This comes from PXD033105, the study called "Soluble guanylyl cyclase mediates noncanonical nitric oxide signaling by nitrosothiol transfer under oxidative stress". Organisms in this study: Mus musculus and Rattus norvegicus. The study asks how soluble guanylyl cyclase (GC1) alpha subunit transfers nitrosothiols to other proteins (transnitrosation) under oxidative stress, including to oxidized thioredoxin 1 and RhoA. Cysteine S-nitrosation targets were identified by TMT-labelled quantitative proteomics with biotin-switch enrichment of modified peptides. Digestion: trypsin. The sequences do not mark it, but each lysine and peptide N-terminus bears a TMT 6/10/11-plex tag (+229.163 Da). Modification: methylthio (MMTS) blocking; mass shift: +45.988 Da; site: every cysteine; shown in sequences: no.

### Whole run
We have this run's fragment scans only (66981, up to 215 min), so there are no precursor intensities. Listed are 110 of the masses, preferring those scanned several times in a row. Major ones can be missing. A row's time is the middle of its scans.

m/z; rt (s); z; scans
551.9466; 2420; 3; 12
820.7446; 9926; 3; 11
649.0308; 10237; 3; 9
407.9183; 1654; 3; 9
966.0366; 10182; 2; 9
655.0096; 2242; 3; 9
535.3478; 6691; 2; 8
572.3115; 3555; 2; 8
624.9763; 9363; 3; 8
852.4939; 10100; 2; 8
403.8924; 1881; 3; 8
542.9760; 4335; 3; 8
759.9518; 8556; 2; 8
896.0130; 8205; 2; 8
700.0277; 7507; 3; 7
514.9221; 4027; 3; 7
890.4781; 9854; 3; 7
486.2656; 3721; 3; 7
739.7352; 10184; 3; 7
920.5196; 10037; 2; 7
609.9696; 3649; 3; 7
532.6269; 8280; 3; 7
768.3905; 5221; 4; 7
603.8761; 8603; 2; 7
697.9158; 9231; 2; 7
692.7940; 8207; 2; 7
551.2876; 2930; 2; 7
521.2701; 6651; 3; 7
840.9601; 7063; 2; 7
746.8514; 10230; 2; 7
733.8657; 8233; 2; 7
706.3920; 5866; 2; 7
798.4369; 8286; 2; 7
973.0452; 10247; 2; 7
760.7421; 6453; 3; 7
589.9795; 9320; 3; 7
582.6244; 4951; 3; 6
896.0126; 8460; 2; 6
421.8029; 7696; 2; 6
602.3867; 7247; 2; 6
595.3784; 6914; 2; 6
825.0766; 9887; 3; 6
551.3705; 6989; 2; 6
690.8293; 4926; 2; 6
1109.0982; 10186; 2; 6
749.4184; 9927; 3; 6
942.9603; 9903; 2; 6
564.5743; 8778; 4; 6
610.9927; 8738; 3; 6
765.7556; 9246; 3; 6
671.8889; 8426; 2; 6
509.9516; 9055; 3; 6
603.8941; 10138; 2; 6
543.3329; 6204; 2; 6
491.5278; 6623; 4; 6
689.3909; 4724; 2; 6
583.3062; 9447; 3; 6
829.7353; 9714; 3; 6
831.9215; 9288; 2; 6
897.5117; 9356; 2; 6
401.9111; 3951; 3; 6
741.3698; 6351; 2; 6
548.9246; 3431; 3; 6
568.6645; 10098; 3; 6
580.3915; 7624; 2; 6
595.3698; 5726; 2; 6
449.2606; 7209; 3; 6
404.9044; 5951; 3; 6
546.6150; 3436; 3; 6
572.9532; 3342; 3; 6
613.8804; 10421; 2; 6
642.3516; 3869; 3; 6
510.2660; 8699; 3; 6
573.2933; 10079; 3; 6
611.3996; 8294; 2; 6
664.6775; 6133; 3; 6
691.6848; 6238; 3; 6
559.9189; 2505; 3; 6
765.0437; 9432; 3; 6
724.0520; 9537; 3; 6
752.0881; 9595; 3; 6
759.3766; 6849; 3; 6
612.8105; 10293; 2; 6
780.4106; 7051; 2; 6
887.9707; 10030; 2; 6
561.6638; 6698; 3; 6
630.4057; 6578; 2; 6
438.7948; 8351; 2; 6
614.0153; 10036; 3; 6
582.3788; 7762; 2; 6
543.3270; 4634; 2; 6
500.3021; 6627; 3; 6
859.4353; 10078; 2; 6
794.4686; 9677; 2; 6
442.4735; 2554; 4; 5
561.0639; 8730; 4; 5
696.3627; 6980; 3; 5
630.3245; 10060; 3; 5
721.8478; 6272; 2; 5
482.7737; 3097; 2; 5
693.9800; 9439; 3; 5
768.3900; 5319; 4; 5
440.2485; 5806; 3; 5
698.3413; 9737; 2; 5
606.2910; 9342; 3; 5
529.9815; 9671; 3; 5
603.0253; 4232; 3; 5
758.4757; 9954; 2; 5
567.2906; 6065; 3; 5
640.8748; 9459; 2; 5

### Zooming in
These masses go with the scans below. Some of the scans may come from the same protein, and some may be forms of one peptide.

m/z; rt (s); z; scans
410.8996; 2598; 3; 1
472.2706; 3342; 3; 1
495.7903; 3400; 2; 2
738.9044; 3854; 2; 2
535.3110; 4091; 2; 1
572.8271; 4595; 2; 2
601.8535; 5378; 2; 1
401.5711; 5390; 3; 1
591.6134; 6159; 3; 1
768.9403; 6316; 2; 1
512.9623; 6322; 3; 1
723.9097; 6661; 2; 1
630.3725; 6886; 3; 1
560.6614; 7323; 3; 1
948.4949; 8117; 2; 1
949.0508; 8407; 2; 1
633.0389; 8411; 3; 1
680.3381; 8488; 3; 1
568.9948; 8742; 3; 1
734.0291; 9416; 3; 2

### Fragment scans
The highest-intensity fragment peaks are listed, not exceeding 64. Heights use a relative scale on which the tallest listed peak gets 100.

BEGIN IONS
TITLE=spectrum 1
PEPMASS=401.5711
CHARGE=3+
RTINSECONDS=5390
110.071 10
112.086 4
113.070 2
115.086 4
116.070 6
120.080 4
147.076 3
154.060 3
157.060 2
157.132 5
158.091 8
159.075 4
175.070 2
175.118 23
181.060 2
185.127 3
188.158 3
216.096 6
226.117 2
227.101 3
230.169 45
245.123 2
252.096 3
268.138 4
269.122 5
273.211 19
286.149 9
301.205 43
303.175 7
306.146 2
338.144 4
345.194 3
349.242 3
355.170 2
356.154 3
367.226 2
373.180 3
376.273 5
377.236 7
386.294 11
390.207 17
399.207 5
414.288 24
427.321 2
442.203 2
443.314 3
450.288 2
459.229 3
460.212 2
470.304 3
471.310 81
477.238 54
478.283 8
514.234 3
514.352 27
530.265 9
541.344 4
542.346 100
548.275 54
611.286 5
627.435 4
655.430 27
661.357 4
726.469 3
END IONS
Peptide call: AIGALASSQR
Match confidence: very high, 99%
Assigned peaks: 542.35: b4, 471.31: b3, 477.24: y4, 548.28: y5, 230.17: intact tag, 301.21: b1, 655.43: b5, 514.35: a4, 414.29: b2, 175.12: y1, 273.21: a1, 390.21: y3, 386.29: a2, 530.27: y5-H2O, 286.15: y2-NH3, 158.09: y1-NH3, 303.18: y2, 216.10: internal SQ, 157.13: internal AL-CO, 661.36: y6, 112.09: R-NH3 immonium, 159.08: internal AS, 627.44: a5, 373.18: y3-NH3, 147.08: internal SS-CO, 443.31: a3, 459.23: y4-H2O, 726.47: b6, 185.13: internal AL, 460.21: y4-NH3, 175.07: internal SS, 157.06: internal SS-H2O

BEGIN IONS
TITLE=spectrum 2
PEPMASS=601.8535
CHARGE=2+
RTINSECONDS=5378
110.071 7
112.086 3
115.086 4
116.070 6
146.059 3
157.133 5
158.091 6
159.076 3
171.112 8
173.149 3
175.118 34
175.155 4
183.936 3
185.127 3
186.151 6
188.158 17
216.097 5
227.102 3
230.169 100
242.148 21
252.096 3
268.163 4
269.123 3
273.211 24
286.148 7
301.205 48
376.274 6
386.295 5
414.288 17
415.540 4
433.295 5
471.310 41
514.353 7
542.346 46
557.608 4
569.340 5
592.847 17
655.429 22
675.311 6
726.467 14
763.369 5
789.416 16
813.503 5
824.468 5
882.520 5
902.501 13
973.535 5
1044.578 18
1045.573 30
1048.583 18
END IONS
Same neutral mass as scan 1, at another charge and at about the same time. The peaks in common include scan 1's b1, b2, b3, b4, b5, b6 and y1.
Peptide call: AIGALASSQR
Match confidence: very high, 99%
Assigned peaks: 230.17: intact tag, 301.21: b1, 542.35: b4, 471.31: b3, 175.12: y1, 273.21: a1, 655.43: b5, 242.15: internal IGA, 414.29: b2, 592.85: p-H2O(2+), 789.42: y8, 726.47: b6, 902.50: y9, 171.11: internal IG, 514.35: a4, 286.15: y2-NH3, 158.09: y1-NH3, 157.13: internal AL-CO, 386.30: a2, 216.10: internal SQ, 882.52: b8-H2O, 813.50: b7, 112.09: R-NH3 immonium, 185.13: internal AL, 159.08: internal AS

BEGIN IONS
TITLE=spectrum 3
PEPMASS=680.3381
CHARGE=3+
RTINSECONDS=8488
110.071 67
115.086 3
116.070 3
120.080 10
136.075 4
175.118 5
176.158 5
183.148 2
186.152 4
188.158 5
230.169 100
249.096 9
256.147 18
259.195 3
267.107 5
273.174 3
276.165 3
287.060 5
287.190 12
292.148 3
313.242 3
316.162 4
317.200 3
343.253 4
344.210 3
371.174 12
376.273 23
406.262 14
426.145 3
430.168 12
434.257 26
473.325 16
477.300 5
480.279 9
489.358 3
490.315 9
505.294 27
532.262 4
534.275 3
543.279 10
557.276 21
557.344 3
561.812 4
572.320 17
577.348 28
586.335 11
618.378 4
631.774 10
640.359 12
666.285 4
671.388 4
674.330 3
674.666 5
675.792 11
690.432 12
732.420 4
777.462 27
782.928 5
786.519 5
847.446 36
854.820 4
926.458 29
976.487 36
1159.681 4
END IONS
Peptide call: GFALNDEHCSLSNK
Match confidence: very high, 99%
Assigned peaks: 230.17: intact tag, 110.07: H immonium, 847.45: b6, 976.49: b7, 926.46: y6, 577.35: y3, 505.29: b3, 777.46: y5, 434.26: b2, 376.27: y1, 557.28: b8(2+), 406.26: a2, 287.19: b1, 690.43: y4, 631.77: b9(2+), 120.08: F immonium, 490.32: y2, 249.10: internal EH-H2O, 267.11: internal EH, 477.30: a3, 287.06: internal HC, 674.67: p-NH3(3+), 618.38: b4, 532.26: y7(2+), 732.42: b5, 666.29: b10-H2O(2+), 674.33: p-H2O(3+), 259.20: a1

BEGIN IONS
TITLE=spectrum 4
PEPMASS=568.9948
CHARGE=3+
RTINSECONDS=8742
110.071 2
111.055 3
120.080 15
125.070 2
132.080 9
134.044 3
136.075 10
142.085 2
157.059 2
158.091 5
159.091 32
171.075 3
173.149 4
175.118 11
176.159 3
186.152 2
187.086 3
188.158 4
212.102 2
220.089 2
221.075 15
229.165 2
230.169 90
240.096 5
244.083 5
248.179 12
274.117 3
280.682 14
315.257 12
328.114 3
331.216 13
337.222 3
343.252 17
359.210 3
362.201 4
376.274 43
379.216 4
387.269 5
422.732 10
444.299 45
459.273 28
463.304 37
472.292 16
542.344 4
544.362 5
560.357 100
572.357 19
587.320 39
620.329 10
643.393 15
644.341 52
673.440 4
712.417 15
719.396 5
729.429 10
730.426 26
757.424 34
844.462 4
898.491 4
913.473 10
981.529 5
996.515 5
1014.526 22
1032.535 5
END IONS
Peptide call: IEDGISSTLPSK
Match confidence: very high, 99%
Assigned peaks: 560.36: y3, 230.17: intact tag, 644.34: b4, 444.30: a2, 376.27: y1, 587.32: b3, 463.30: y2, 757.42: b5, 1014.53: b8-H2O, 343.25: b1, 472.29: b2, 280.68: y3(2+), 315.26: a1, 729.43: a5, 913.47: b7-H2O, 1032.54: b8, 844.46: b6, 542.34: y3-H2O, 673.44: y4, 337.22: y4(2+)

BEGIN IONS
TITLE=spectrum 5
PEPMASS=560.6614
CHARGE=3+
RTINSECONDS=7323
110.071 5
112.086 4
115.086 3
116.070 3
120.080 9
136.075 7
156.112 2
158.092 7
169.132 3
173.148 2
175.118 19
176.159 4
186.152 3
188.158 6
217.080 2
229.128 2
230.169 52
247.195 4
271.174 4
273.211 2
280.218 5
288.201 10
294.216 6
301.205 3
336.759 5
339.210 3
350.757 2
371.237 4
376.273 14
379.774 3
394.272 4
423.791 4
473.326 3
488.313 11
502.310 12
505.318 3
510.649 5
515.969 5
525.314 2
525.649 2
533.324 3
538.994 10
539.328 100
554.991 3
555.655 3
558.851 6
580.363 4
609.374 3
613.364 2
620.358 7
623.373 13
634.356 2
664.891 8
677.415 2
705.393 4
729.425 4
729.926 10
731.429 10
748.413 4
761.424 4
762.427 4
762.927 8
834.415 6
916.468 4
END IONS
Peptide call: KISSELEM(+15.99)LR
Match confidence: very high, 99%
Assigned peaks: 539.33: p-CH4SO(3+), 230.17: intact tag, 175.12: y1, 623.37: b7(2+), 502.31: b5(2+), 288.20: y2, 158.09: y1-NH3, 294.22: b1(2+), 558.85: b6(2+), 112.09: R-NH3 immonium, 371.24: y3-CH4SO, 271.17: y2-NH3, 916.47: y8-CH4SO, 394.27: b3(2+), 350.76: b2(2+), 613.36: y5-CH4SO

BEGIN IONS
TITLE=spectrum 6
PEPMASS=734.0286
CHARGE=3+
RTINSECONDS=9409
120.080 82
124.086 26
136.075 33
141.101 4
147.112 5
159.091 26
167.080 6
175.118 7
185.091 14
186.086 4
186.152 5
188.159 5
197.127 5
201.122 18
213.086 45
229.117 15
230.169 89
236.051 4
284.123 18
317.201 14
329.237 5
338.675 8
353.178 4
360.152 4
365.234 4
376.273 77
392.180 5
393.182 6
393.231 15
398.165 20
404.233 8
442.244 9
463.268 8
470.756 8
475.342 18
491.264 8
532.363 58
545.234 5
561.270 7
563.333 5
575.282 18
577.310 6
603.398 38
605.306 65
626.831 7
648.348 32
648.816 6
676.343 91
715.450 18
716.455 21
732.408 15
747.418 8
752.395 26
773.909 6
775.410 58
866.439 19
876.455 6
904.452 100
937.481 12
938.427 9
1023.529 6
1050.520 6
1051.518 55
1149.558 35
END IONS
Peptide call: SSSNAVEFPDANCAGVK
Match confidence: very high, 99%
Assigned peaks: 904.45: b7, 676.34: b5, 230.17: intact tag, 120.08: F immonium, 376.27: y1, 605.31: b4, 532.36: y3, 775.41: b6, 1051.52: b8, 213.09: internal PD, 603.40: y4, 1149.56: y9, 648.35: a5, 752.40: y5, 398.17: internal PDAN, 866.44: y6, 284.12: internal PDA, 475.34: y2, 575.28: y9(2+), 201.12: internal VE-CO, 229.12: internal VE, 185.09: internal PD-CO, 317.20: b1, 937.48: y7, 463.27: a3, 491.26: b3, 404.23: b2, 747.42: a6, 1023.53: a8, 648.82: y10(2+), 577.31: a4, 876.46: a7, 186.09: internal NA, 360.15: internal FPD

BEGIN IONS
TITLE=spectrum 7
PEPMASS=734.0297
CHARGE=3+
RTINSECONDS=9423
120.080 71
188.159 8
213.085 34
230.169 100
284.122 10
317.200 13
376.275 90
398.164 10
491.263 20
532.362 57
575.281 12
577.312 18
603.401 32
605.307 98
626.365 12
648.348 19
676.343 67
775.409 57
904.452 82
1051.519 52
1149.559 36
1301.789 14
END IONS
The same precursor as scan 6 and at about the same time. Shared peaks include scan 6's b6, b7, b8, y1, y3, y4, y9 and y9(2+).
Peptide call: SSSNAVEFPDANCAGVK
Match confidence: very high, 99%
Assigned peaks: 230.17: intact tag, 605.31: b4, 376.28: y1, 904.45: b7, 120.08: F immonium, 676.34: b5, 775.41: b6, 532.36: y3, 1051.52: b8, 1149.56: y9, 213.09: internal PD, 603.40: y4, 491.26: b3, 648.35: a5, 577.31: a4, 317.20: b1, 575.28: y9(2+), 284.12: internal PDA, 398.16: internal PDAN

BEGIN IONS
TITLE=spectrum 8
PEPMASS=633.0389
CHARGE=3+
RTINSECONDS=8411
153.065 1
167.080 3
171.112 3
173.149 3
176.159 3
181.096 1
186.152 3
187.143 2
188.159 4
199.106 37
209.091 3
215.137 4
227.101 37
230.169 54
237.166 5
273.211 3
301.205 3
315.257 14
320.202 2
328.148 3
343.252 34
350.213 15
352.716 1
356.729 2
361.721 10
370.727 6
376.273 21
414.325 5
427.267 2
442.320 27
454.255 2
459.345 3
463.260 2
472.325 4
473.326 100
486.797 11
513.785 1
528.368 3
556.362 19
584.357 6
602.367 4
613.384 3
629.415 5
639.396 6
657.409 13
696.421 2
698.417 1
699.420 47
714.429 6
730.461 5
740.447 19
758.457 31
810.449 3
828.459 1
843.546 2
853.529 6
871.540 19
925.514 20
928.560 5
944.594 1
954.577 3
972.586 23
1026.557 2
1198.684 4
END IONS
Peptide call: LVNTTITPEPEPK
Match confidence: very high, 99%
Assigned peaks: 473.33: y2, 230.17: intact tag, 699.42: y4, 227.10: internal PE, 199.11: internal TP, 343.25: b1, 758.46: b5, 442.32: b2, 972.59: b7, 376.27: y1, 925.51: y6, 556.36: b3, 871.54: b6, 740.45: b5-H2O, 350.21: y4(2+), 315.26: a1, 657.41: b4, 639.40: b4-H2O, 853.53: b6-H2O, 584.36: y3-H2O, 237.17: y2(2+), 730.46: a5, 629.42: a4, 414.33: a2, 1198.68: b9, 602.37: y3, 215.14: internal TI, 528.37: a3, 171.11: internal TP-CO, 810.45: y5-H2O, 328.15: internal TPE, 209.09: internal PE-H2O, 954.58: b7-H2O, 463.26: y6(2+), 1026.56: y7, 454.26: y6-H2O(2+), 843.55: a6, 187.14: internal TI-CO, 513.79: y7(2+), 181.10: internal TP-H2O, 828.46: y5, 944.59: a7

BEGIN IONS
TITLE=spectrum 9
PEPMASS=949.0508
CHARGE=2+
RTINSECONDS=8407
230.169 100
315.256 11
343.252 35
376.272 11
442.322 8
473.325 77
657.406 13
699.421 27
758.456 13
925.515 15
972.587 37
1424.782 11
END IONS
Same neutral mass as scan 8, in a different charge state and at about the same time. Recurring here: that scan's b2, b4, b5, b7, y1, y2, y4 and y6.
Peptide call: LVNTTITPEPEPK
Match confidence: very high, 99%
Assigned peaks: 230.17: intact tag, 473.33: y2, 972.59: b7, 343.25: b1, 699.42: y4, 925.52: y6, 657.41: b4, 758.46: b5, 1424.78: b11, 315.26: a1, 376.27: y1, 442.32: b2

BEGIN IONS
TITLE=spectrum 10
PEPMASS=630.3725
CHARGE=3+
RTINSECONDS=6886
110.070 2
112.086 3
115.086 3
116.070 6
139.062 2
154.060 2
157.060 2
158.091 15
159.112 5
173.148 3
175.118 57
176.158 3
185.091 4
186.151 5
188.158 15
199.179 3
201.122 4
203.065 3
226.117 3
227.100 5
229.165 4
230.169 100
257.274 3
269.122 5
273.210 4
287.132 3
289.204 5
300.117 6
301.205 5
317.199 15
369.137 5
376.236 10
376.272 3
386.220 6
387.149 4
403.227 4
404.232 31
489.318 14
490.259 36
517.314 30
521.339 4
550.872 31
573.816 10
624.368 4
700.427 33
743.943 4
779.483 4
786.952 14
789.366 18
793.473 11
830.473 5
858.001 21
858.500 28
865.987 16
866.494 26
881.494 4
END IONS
Peptide call: SSILIKPSDSVER
Match confidence: very high, 99%
Assigned peaks: 230.17: intact tag, 175.12: y1, 490.26: y4, 700.43: b9(2+), 550.87: b6(2+), 404.23: b2, 517.31: b3, 858.50: b12(2+) 13C, 858.00: b12(2+), 789.37: y7, 158.09: y1-NH3, 317.20: b1, 786.95: y12(2+), 489.32: a3, 793.47: b11(2+), 573.82: y8(2+), 376.24: a2, 300.12: internal PSD, 386.22: b2-H2O, 289.20: a1, 624.37: p-H2O(3+), 185.09: internal PS, 743.94: b10(2+), 387.15: internal PSDS, 403.23: y3, 201.12: internal SI, 112.09: R-NH3 immonium, 203.07: internal SD, 287.13: y2-NH3

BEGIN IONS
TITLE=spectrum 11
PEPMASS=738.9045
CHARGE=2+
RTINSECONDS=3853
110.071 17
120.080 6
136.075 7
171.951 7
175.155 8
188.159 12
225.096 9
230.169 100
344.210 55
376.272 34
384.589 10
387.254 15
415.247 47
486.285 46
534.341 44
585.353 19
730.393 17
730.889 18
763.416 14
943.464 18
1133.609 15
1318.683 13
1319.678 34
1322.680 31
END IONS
Peptide call: NAAVENDSAK
Match confidence: very high, 99%
Assigned peaks: 230.17: intact tag, 344.21: b1, 415.25: b2, 486.29: b3, 534.34: y3, 376.27: y1, 585.35: b4, 943.46: b7, 730.89: p-NH3(2+) 13C, 730.39: p-NH3(2+), 387.25: a2, 763.42: y5

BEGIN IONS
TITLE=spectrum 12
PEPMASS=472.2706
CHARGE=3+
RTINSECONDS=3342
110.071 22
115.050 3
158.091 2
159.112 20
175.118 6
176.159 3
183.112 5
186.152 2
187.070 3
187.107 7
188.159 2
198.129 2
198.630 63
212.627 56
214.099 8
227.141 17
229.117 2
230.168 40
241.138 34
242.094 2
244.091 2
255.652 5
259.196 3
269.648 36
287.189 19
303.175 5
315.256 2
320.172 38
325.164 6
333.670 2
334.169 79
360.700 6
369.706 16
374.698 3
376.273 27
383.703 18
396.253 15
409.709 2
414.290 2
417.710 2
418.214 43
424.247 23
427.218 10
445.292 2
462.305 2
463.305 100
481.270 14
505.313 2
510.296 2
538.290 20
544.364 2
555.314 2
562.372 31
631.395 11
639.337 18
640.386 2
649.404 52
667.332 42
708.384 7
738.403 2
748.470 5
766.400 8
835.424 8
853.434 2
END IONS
Peptide call: GHGGEVSVSK
Match confidence: very high, 99%
Assigned peaks: 463.31: y2, 334.17: b5(2+), 212.63: b2(2+), 649.40: y4, 418.21: b7-H2O(2+), 667.33: b5, 230.17: intact tag, 269.65: b4(2+), 241.14: b3(2+), 562.37: y3, 376.27: y1, 424.25: b2, 110.07: H immonium, 538.29: b4, 159.11: internal VS-CO, 287.19: b1, 383.70: b6(2+), 639.34: a5, 396.25: a2, 481.27: b3, 631.40: y4-H2O, 427.22: b7(2+), 766.40: b6, 835.42: b7-H2O, 187.11: internal VS, 325.16: b5-H2O(2+), 748.47: y5, 259.20: a1, 374.70: b6-H2O(2+), 187.07: internal GE, 115.05: internal GG, 738.40: a6, 229.12: internal EV, 445.29: y2-H2O, 853.43: b7, 544.36: y3-H2O, 244.09: internal GGE, 510.30: a4

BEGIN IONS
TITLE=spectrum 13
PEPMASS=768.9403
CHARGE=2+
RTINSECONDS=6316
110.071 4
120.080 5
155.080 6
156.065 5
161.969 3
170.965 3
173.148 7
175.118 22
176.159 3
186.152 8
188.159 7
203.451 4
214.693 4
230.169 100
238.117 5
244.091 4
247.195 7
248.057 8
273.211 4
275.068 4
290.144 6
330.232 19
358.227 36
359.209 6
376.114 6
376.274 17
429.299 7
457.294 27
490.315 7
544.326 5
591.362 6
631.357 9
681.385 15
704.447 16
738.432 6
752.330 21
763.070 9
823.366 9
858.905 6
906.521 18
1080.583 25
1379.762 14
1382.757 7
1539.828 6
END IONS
Peptide call: QVSSPAFTNK
Match confidence: very high, 99%
Assigned peaks: 230.17: intact tag, 358.23: b1, 457.29: b2, 1080.58: y8, 330.23: a1, 906.52: y6, 376.27: y1, 631.36: b4, 429.30: a2, 490.32: y2, 738.43: y4, 591.36: y3, 544.33: b3, 120.08: F immonium

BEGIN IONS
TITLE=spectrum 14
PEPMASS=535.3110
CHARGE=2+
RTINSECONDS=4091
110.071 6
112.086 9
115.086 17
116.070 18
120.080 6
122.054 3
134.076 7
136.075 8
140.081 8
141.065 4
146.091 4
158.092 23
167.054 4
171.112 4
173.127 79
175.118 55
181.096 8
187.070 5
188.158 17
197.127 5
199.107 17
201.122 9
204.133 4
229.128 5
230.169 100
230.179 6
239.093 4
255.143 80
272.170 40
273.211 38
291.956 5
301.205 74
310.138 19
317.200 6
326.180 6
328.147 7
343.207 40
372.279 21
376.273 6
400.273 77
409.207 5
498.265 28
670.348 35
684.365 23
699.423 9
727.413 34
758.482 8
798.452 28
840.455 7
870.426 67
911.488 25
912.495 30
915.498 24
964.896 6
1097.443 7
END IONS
Peptide call: AVPTEAPR
Match confidence: very high, 98%
Assigned peaks: 230.17: intact tag, 255.14: y2-NH3, 400.27: b2, 301.21: b1, 175.12: y1, 343.21: y3, 272.17: y2, 273.21: a1, 670.35: y6, 727.41: b5, 798.45: b6, 158.09: y1-NH3, 372.28: a2, 310.14: internal PTE-H2O, 199.11: internal PT, 699.42: a5, 112.09: R-NH3 immonium, 181.10: internal PT-H2O, 328.15: internal PTE, 326.18: y3-NH3, 197.13: internal VP, 171.11: internal PT-CO

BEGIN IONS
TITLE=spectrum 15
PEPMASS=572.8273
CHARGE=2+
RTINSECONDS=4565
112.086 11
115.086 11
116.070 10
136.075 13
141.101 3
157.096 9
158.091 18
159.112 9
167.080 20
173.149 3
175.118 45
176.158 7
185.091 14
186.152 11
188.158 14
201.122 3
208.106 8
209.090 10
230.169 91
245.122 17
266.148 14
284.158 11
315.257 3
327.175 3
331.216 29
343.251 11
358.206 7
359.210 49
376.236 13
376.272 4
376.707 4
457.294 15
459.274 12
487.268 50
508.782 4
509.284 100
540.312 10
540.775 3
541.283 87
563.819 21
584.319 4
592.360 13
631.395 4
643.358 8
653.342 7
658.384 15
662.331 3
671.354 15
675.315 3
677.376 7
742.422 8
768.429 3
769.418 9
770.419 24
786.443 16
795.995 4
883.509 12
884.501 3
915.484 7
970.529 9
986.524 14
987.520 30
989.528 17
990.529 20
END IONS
Peptide call: EQPSVLSR
Match confidence: very high, 99%
Assigned peaks: 230.17: intact tag, 487.27: b2, 359.21: b1, 175.12: y1, 331.22: a1, 770.42: b5, 563.82: p-H2O(2+), 158.09: y1-NH3, 245.12: y2-NH3, 786.44: y7, 671.35: b4, 658.38: y6, 266.15: internal PSV-H2O, 459.27: a2, 883.51: b6, 284.16: internal PSV, 112.09: R-NH3 immonium, 970.53: b7, 769.42: y7-NH3, 742.42: a5, 643.36: a4, 653.34: b4-H2O, 358.21: y3-NH3, 584.32: b3, 768.43: y7-H2O

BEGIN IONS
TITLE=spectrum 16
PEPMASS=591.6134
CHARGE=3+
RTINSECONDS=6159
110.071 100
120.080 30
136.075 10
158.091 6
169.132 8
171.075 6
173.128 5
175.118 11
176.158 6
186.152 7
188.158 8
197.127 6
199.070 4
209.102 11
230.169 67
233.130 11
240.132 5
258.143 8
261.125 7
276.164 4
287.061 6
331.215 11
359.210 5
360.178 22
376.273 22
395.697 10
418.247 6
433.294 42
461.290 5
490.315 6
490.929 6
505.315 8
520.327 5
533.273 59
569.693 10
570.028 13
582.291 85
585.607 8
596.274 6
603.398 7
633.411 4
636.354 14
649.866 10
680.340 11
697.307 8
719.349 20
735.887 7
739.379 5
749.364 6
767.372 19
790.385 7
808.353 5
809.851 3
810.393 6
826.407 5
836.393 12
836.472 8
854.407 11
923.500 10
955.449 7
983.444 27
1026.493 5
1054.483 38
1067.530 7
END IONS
Peptide call: TSDFSSEAHCGK
Match confidence: very high, 99%
Assigned peaks: 110.07: H immonium, 582.29: y3, 230.17: intact tag, 533.27: b3, 433.29: y2, 1054.48: b8, 120.08: F immonium, 983.44: b7, 360.18: y4(2+), 376.27: y1, 719.35: y4, 767.37: b5, 836.39: b6-H2O, 209.10: internal AH, 331.22: b1, 854.41: b6, 680.34: b4, 395.70: y5(2+), 585.61: p-H2O(3+), 955.45: a7, 790.39: y5, 596.27: b9(2+), 287.06: internal HC, 418.25: b2, 749.36: b5-H2O, 1026.49: a8, 826.41: a6, 739.38: a5

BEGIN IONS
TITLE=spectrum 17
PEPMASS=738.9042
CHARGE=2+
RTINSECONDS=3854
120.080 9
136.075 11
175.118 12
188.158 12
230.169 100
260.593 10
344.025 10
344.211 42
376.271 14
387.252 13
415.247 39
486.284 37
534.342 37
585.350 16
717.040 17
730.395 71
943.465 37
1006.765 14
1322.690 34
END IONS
The same precursor as scan 11 and at about the same time. The peaks in common include scan 11's b1, b2, b3, b4, b7, y1 and y3.
Peptide call: NAAVENDSAK
Match confidence: very high, 99%
Assigned peaks: 230.17: intact tag, 730.40: p-NH3(2+), 344.21: b1, 415.25: b2, 534.34: y3, 943.47: b7, 486.28: b3, 585.35: b4, 376.27: y1, 387.25: a2

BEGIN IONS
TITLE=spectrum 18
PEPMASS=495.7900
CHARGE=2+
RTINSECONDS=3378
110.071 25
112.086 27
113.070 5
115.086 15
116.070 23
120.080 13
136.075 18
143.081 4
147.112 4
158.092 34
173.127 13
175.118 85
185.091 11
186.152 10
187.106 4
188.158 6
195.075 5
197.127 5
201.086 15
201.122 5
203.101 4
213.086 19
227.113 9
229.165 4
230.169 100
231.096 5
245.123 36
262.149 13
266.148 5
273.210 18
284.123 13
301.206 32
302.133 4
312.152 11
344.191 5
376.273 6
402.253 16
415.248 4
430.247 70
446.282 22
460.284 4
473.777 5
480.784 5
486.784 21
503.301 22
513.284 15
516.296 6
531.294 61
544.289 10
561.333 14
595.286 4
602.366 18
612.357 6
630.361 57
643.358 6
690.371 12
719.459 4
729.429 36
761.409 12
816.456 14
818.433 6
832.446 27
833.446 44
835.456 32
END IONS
Peptide call: AETVVSR
Match confidence: very high, 99%
Assigned peaks: 230.17: intact tag, 175.12: y1, 430.25: b2, 531.29: b3, 630.36: b4, 729.43: b5, 245.12: y2-NH3, 158.09: y1-NH3, 301.21: b1, 112.09: R-NH3 immonium, 503.30: a3, 486.78: p-H2O(2+), 213.09: internal ET-H2O, 273.21: a1, 602.37: a4, 402.25: a2, 513.28: b3-H2O, 816.46: b6, 561.33: y5, 173.13: internal TV-CO, 262.15: y2, 690.37: y6, 612.36: b4-H2O, 201.12: internal TV, 344.19: y3-NH3, 231.10: internal ET, 203.10: internal ET-CO, 460.28: y4, 187.11: internal VS

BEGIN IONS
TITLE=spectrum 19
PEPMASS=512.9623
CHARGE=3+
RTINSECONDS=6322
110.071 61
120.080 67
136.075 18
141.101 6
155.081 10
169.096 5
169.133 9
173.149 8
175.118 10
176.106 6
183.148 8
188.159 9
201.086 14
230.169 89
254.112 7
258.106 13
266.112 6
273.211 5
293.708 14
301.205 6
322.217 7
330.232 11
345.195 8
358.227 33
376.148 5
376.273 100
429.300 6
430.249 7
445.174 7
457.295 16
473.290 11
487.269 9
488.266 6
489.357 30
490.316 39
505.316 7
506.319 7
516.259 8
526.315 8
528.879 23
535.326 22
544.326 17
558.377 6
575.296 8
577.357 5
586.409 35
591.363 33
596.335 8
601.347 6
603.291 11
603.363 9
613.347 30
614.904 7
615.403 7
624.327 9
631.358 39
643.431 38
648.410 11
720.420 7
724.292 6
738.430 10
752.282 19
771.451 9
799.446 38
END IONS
The same neutral mass as scan 13, in a different charge state and at about the same time. The peaks in common include scan 13's b1, b2, b3, b4, y1, y2, y3 and y4.
Peptide call: QVSSPAFTNK
Match confidence: very high, 99%
Assigned peaks: 376.27: y1, 230.17: intact tag, 120.08: F immonium, 490.32: y2, 631.36: b4, 799.45: b6, 591.36: y3, 358.23: b1, 613.35: b4-H2O, 544.33: b3, 457.30: b2, 330.23: a1, 473.29: y2-NH3, 738.43: y4, 603.36: a4, 771.45: a6, 526.32: b3-H2O, 720.42: y4-H2O, 429.30: a2, 141.10: internal PA-CO, 169.10: internal PA

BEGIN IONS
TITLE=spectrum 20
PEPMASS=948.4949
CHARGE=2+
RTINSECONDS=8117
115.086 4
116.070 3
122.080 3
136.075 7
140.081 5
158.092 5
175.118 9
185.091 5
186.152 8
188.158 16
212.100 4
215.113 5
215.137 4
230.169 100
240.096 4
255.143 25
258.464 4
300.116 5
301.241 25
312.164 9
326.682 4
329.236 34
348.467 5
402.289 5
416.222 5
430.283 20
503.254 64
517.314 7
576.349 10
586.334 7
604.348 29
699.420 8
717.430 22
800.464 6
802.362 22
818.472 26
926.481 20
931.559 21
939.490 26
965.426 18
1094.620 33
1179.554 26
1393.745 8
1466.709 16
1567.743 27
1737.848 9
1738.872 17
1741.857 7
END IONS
Peptide call: VTSSITIYPSDSSGPR
Match confidence: very high, 99%
Assigned peaks: 230.17: intact tag, 503.25: y5, 329.24: b1, 1094.62: b8, 604.35: b4, 1567.74: y15, 1179.55: y11, 939.49: p-H2O(2+), 818.47: b6, 301.24: a1, 255.14: y2-NH3, 802.36: y8, 717.43: b5, 931.56: b7, 430.28: b2, 965.43: y9, 1466.71: y14, 576.35: a4, 312.16: y3-NH3, 175.12: y1, 699.42: b5-H2O, 136.08: Y immonium, 517.31: b3, 586.33: b4-H2O, 800.46: b6-H2O, 402.29: a2, 300.12: internal PSD, 416.22: y4, 158.09: y1-NH3, 185.09: internal PS, 215.14: internal IT

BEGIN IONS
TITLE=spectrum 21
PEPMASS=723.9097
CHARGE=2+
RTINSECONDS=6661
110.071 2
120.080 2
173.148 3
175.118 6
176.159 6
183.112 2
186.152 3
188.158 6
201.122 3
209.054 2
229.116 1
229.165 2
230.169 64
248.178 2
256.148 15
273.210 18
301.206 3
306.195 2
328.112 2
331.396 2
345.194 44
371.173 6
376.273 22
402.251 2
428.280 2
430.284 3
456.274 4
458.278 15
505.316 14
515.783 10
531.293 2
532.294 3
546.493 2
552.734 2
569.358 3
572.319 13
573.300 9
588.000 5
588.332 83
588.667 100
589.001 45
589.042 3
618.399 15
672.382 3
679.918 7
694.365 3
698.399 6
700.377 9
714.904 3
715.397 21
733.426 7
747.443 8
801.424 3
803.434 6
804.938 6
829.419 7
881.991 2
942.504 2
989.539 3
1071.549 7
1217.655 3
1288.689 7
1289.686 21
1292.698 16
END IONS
Peptide call: DLNQEIEK
Match confidence: very high, 99%
Assigned peaks: 230.17: intact tag, 345.19: b1, 376.27: y1, 715.40: p-NH3(2+), 618.40: y3, 458.28: b2, 505.32: y2, 572.32: b3, 700.38: b4, 747.44: y4, 1071.55: b7, 829.42: b5, 714.90: p-H2O(2+), 430.28: a2, 801.42: a5, 672.38: a4, 989.54: y6, 942.50: b6

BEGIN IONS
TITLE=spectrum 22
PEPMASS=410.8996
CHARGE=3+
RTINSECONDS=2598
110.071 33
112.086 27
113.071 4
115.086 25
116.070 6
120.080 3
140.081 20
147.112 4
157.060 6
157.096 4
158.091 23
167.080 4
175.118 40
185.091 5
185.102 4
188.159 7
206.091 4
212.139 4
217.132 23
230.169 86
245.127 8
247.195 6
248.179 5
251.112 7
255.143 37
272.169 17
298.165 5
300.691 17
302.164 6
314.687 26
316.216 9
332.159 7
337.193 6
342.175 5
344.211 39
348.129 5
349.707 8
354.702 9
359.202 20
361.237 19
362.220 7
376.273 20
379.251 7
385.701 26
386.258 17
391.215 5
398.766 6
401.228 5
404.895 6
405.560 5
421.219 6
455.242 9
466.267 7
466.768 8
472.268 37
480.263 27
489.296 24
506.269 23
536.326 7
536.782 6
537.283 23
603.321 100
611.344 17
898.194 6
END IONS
Peptide call: NQRPFSPR
Match confidence: very high, 99%
Assigned peaks: 603.32: y5, 230.17: intact tag, 175.12: y1, 344.21: b1, 255.14: y2-NH3, 472.27: b2, 112.09: R-NH3 immonium, 480.26: b6(2+), 314.69: b3(2+), 506.27: y4, 158.09: y1-NH3, 359.20: y3, 611.34: b3-NH3, 272.17: y2, 354.70: b4-NH3(2+), 455.24: b2-NH3, 316.22: a1, 245.13: y4-NH3(2+), 332.16: internal PFS, 404.90: p-H2O(3+), 302.16: y5(2+), 401.23: internal RPF, 342.18: y3-NH3, 185.09: internal SP, 157.10: internal SP-CO, 167.08: internal SP-H2O, 120.08: F immonium

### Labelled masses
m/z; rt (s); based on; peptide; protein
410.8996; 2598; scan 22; NQRPFSPR; Luzp1
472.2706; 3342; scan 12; GHGGEVSVSK; Luzp1
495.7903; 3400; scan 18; AETVVSR; Luzp1
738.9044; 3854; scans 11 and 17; NAAVENDSAK; Luzp1
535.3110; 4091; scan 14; AVPTEAPR; Luzp1
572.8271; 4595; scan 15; EQPSVLSR; Luzp1
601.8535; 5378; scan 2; AIGALASSQR; Luzp1
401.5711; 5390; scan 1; AIGALASSQR; Luzp1
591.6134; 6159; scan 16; TSDFSSEAHCGK; Luzp1
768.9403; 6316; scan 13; QVSSPAFTNK; Luzp1
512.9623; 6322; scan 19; QVSSPAFTNK; Luzp1
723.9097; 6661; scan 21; DLNQEIEK; Luzp1
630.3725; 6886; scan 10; SSILIKPSDSVER; Luzp1
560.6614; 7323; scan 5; KISSELEM(+15.99)LR; Luzp1
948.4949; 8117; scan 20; VTSSITIYPSDSSGPR; Luzp1
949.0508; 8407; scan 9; LVNTTITPEPEPK; Luzp1
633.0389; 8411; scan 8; LVNTTITPEPEPK; Luzp1
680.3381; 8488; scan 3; GFALNDEHCSLSNK; Luzp1
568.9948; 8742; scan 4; IEDGISSTLPSK; Luzp1
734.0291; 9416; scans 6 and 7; SSSNAVEFPDANCAGVK; Luzp1

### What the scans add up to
- Scans 1, 2, 3, 4, 5, 6, 7, 8, 9, 10, 11, 12, 13, 14, 15, 16, 17, 18, 19, 20, 21 and 22: 17 peptides of Leucine zipper protein 1 (Luzp1, Q9ESV1, Rattus norvegicus). These scans cover residues 150-159, 243-254, 291-298, 379-388, 407-430, 470-477, 531-542, 564-573, 674-686, 711-720, 724-748, 793-816 and 871-890 of its 1051 residues.